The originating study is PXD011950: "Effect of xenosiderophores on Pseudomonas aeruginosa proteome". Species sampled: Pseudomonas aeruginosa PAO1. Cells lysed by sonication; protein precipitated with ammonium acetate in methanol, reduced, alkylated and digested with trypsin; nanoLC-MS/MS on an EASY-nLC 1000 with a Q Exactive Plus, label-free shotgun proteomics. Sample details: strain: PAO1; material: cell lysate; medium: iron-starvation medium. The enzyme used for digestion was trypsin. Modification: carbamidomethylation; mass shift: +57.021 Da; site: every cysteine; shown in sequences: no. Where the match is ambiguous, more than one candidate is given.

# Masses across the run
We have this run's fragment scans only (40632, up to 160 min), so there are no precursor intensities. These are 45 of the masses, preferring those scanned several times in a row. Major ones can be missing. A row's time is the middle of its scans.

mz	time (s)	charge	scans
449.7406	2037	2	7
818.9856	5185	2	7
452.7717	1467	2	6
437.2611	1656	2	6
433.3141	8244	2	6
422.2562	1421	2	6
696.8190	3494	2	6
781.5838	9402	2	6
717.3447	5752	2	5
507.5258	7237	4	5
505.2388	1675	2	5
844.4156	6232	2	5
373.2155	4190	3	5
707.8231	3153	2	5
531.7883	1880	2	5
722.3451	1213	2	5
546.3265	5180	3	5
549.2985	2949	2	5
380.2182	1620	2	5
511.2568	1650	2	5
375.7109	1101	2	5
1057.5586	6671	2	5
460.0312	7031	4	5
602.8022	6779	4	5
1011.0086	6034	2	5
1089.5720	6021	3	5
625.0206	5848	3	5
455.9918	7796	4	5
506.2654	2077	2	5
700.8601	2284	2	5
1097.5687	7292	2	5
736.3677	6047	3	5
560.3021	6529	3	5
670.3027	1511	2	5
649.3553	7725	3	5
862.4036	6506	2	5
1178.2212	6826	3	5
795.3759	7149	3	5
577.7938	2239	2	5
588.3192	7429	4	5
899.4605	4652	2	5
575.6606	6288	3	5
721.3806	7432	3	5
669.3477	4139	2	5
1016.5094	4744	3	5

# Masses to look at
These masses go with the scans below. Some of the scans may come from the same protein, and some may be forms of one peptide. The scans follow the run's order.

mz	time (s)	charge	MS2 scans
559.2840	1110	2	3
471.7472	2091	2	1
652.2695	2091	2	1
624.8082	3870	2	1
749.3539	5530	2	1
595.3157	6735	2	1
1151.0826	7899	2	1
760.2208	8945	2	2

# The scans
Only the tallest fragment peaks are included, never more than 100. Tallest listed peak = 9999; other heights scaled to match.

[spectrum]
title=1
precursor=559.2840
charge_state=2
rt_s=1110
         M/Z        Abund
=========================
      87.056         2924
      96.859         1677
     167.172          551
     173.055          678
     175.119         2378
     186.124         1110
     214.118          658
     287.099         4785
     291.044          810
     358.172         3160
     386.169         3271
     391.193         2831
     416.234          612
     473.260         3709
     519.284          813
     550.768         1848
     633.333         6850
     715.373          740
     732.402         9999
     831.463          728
What each peak is: 175.12 = y1, 391.19 = y3, 519.28 = y4, 633.33 = y5, 732.40 = y6, 831.46 = y7, 416.23 = y7 2+, 473.26 = y8 2+, 173.06 = b2, 287.10 = b3, 386.17 = b4, 715.37 = y6-NH3, 358.17 = a4, 550.77 = p-NH3 2+, 186.12 = NV-CO internal, 214.12 = NV internal, 87.06 = imm(N)
Rank 1: GDNVVNKSER (prob. 99%)
From: Bifunctional enzyme CysN/CysC (cysNC, O50274)

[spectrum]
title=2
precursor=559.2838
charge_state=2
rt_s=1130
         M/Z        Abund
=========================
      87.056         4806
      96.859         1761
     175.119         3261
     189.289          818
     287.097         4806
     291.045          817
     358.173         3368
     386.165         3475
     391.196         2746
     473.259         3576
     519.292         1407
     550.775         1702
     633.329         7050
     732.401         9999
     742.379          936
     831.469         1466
The same precursor as scan 1 and at about the same time. Shared peaks include scan 1's b4, y1, y3, y4, y5, y6, y7 and y8 2+.
What each peak is: 175.12 = y1, 391.20 = y3, 519.29 = y4, 633.33 = y5, 732.40 = y6, 831.47 = y7, 473.26 = y8 2+, 287.10 = b3, 386.17 = b4, 358.17 = a4, 550.78 = p-NH3 2+, 87.06 = imm(N)
Rank 1: GDNVVNKSER (prob. 99%)
From: Bifunctional enzyme CysN/CysC (cysNC, O50274)

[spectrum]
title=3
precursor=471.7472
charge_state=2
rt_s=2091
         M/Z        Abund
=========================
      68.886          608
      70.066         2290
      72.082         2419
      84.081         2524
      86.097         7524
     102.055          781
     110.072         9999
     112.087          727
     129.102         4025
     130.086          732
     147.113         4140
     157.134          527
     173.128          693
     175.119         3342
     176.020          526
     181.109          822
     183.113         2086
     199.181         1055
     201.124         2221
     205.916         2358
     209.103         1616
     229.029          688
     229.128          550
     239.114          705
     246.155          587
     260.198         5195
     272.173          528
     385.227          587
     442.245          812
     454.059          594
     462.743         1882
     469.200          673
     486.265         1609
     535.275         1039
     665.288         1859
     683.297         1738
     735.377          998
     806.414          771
What each peak is: 147.11 = y1, 260.20 = y2, 239.11 = b2, 469.20 = b4, 683.30 = b6, 129.10 = y1-H2O, 130.09 = y1-NH3, 665.29 = b6-H2O, 462.74 = p-H2O 2+, 173.13 = TV-CO internal, 183.11 = TV-H2O internal, 201.12 = TV internal, 72.08 = imm(V), 84.08 = imm(K-NH3), 86.10 = imm(L/I), 102.06 = imm(E), 110.07 = imm(H)
Rank 1: HTETVDLK (prob. 95%)
From: Elongation factor 4 (lepA, Q9I5G8)

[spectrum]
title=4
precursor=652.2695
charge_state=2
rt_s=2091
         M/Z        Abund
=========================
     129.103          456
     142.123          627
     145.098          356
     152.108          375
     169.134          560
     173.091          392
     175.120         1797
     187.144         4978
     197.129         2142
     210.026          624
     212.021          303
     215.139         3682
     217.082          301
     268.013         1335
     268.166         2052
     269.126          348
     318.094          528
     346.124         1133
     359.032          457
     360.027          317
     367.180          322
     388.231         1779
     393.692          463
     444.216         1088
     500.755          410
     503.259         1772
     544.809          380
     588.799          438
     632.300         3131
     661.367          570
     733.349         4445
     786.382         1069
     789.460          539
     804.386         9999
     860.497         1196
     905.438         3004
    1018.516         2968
What each peak is: none made
Rank 1: no peptide assigned

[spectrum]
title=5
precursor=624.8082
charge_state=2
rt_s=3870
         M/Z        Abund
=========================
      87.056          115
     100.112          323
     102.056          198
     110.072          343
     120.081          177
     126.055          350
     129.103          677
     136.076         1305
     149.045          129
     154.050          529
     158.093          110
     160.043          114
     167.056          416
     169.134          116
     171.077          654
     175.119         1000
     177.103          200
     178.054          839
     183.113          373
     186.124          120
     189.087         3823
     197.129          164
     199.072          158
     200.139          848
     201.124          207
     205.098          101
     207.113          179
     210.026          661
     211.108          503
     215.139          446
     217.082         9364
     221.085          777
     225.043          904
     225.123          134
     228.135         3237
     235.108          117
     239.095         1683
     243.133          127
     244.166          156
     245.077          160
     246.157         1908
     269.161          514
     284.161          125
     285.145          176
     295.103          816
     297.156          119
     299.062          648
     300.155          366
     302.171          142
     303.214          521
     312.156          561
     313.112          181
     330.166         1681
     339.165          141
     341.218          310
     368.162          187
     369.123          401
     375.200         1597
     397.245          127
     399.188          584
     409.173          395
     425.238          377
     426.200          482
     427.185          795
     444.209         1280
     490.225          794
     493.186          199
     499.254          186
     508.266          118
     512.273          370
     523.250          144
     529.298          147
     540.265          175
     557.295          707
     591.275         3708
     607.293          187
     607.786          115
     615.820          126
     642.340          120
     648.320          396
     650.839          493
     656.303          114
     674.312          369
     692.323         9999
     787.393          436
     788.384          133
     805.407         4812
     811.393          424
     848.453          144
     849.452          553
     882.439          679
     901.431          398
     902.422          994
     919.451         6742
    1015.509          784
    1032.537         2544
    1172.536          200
What each peak is: 175.12 = y1, 246.16 = y2, 375.20 = y3, 490.23 = y4, 591.28 = y5, 692.32 = y6, 805.41 = y7, 919.45 = y8, 1032.54 = y9, 217.08 = b2, 330.17 = b3, 444.21 = b4, 557.30 = b5, 158.09 = y1-NH3, 674.31 = y6-H2O, 787.39 = y7-H2O, 788.38 = y7-NH3, 901.43 = y8-H2O, 902.42 = y8-NH3, 1015.51 = y9-NH3, 199.07 = b2-H2O, 312.16 = b3-H2O, 426.20 = b4-H2O, 427.19 = b4-NH3, 540.27 = b5-NH3, 189.09 = a2, 302.17 = a3, 529.30 = a5, 197.13 = LT-H2O internal, 200.14 = LN-CO internal, 215.14 = LT internal, 225.12 = EL-H2O internal, 228.14 = LN internal, 243.13 = EL internal, 245.08 = DE internal, 341.22 = LNL internal, 87.06 = imm(N), 102.06 = imm(E)
Rank 1: SELNLTTDEAR (prob. 99%)
From: Peptidyl-prolyl cis-trans isomerase (fklB, Q9HVL2)

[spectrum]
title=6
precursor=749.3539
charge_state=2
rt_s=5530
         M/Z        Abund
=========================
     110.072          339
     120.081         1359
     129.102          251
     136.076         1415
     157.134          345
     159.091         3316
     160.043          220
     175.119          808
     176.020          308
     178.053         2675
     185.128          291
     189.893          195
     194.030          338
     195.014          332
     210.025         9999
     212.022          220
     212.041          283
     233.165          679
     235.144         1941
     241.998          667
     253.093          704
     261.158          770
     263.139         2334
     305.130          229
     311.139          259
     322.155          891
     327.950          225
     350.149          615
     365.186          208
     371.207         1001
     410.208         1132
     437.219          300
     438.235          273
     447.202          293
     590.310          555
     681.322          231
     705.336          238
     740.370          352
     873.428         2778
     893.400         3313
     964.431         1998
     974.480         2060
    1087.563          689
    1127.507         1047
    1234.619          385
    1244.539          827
What each peak is: 438.24 = y4, 681.32 = y6, 893.40 = y8, 447.20 = y8 2+, 964.43 = y9, 1127.51 = y10, 185.13 = b2, 371.21 = b3, 129.10 = y1-H2O, 157.13 = a2, 136.08 = imm(Y), 159.09 = imm(W)
Rank 1: AIWYAPDQDYGAK (prob. 99%)
From: Lipid A biosynthesis acyltransferase (lpxL, Q9HYZ8)
Further peaks fit a co-eluting peptide: VYFITPADGATVDK, charge 2, m/z 748.89; its peaks: 263.14 = b2, 410.21 = b3, 590.31 = y6, 705.34 = y7, 873.43 = y9, 974.48 = y10, 1087.56 = y11

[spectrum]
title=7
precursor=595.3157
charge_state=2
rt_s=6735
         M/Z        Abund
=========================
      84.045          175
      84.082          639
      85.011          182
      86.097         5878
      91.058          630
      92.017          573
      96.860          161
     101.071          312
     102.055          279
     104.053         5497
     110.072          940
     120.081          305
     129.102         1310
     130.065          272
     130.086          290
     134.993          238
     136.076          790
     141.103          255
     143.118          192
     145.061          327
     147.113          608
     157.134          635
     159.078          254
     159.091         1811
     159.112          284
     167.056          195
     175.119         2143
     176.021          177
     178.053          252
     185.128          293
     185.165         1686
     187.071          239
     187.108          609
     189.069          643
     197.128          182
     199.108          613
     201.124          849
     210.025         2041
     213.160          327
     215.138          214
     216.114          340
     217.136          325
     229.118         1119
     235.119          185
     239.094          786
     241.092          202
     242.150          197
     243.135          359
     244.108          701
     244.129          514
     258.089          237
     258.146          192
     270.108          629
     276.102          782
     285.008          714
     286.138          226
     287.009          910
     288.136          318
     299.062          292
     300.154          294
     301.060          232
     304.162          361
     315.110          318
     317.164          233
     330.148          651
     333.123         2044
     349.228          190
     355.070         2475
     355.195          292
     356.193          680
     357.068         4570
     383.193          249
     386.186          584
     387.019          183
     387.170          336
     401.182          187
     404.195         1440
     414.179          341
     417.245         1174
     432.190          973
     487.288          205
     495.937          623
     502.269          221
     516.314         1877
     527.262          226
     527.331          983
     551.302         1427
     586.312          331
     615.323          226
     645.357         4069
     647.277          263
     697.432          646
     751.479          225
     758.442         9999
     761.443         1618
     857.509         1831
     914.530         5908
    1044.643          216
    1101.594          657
What each peak is: 175.12 = y1, 304.16 = y2, 417.25 = y3, 516.31 = y4, 645.36 = y5, 758.44 = y6, 857.51 = y7, 914.53 = y8, 145.06 = b2, 276.10 = b3, 333.12 = b4, 432.19 = b5, 258.09 = b3-H2O, 315.11 = b4-H2O, 414.18 = b5-H2O, 527.26 = b6-H2O, 404.20 = a5, 586.31 = p-H2O 2+, 185.17 = VL-CO internal, 189.07 = GM internal, 201.12 = EV-CO internal, 213.16 = VL internal, 215.14 = LE-CO internal, 229.12 = EV internal, 243.14 = LE internal, 288.14 = MGV internal, 84.05 = imm(E-H2O), 86.10 = imm(L/I), 102.06 = imm(E), 104.05 = imm(M)
Rank 1: SGMGVLEVLER (prob. 99%)
From: Elongation factor 4 (lepA, Q9I5G8)

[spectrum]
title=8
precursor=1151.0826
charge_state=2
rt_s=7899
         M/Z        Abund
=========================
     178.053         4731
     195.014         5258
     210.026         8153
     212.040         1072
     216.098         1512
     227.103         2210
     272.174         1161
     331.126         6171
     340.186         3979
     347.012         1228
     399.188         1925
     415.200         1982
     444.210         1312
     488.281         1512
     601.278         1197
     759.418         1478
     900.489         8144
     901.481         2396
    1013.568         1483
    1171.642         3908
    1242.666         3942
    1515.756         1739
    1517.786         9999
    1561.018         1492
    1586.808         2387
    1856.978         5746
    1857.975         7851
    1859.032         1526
What each peak is: none made
Rank 1: unassigned
Seems to contain ions of: WLDWLADSAASALPSLDEALR, charge 2, m/z 1150.59; its peaks: 415.20 = b3, 488.28 = y4, 601.28 = b4, 1013.57 = y9, 1242.67 = y12, 1515.76 = y15, 1586.81 = y16

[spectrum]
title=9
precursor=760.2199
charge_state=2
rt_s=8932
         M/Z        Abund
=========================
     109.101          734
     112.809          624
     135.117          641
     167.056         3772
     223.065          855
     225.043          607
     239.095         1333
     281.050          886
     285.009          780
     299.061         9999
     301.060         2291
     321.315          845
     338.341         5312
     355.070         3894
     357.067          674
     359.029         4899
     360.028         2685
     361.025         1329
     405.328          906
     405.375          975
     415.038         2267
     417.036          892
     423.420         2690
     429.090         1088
What each peak is: none made
Rank 1: unidentified

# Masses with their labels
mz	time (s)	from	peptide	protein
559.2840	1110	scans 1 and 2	GDNVVNKSER	cysNC
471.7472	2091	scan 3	HTETVDLK	lepA
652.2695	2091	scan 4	no label	-
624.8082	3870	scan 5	SELNLTTDEAR	fklB
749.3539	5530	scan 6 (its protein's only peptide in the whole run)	AIWYAPDQDYGAK	lpxL (rests on one peptide)
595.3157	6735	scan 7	SGMGVLEVLER	lepA
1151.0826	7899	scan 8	no label	-
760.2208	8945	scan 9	no label	-

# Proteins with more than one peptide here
- Scans 3 and 7: 2 peptides of Elongation factor 4 (lepA, Q9I5G8). These scans cover residues 168-178 and 247-254 of its 599 residues.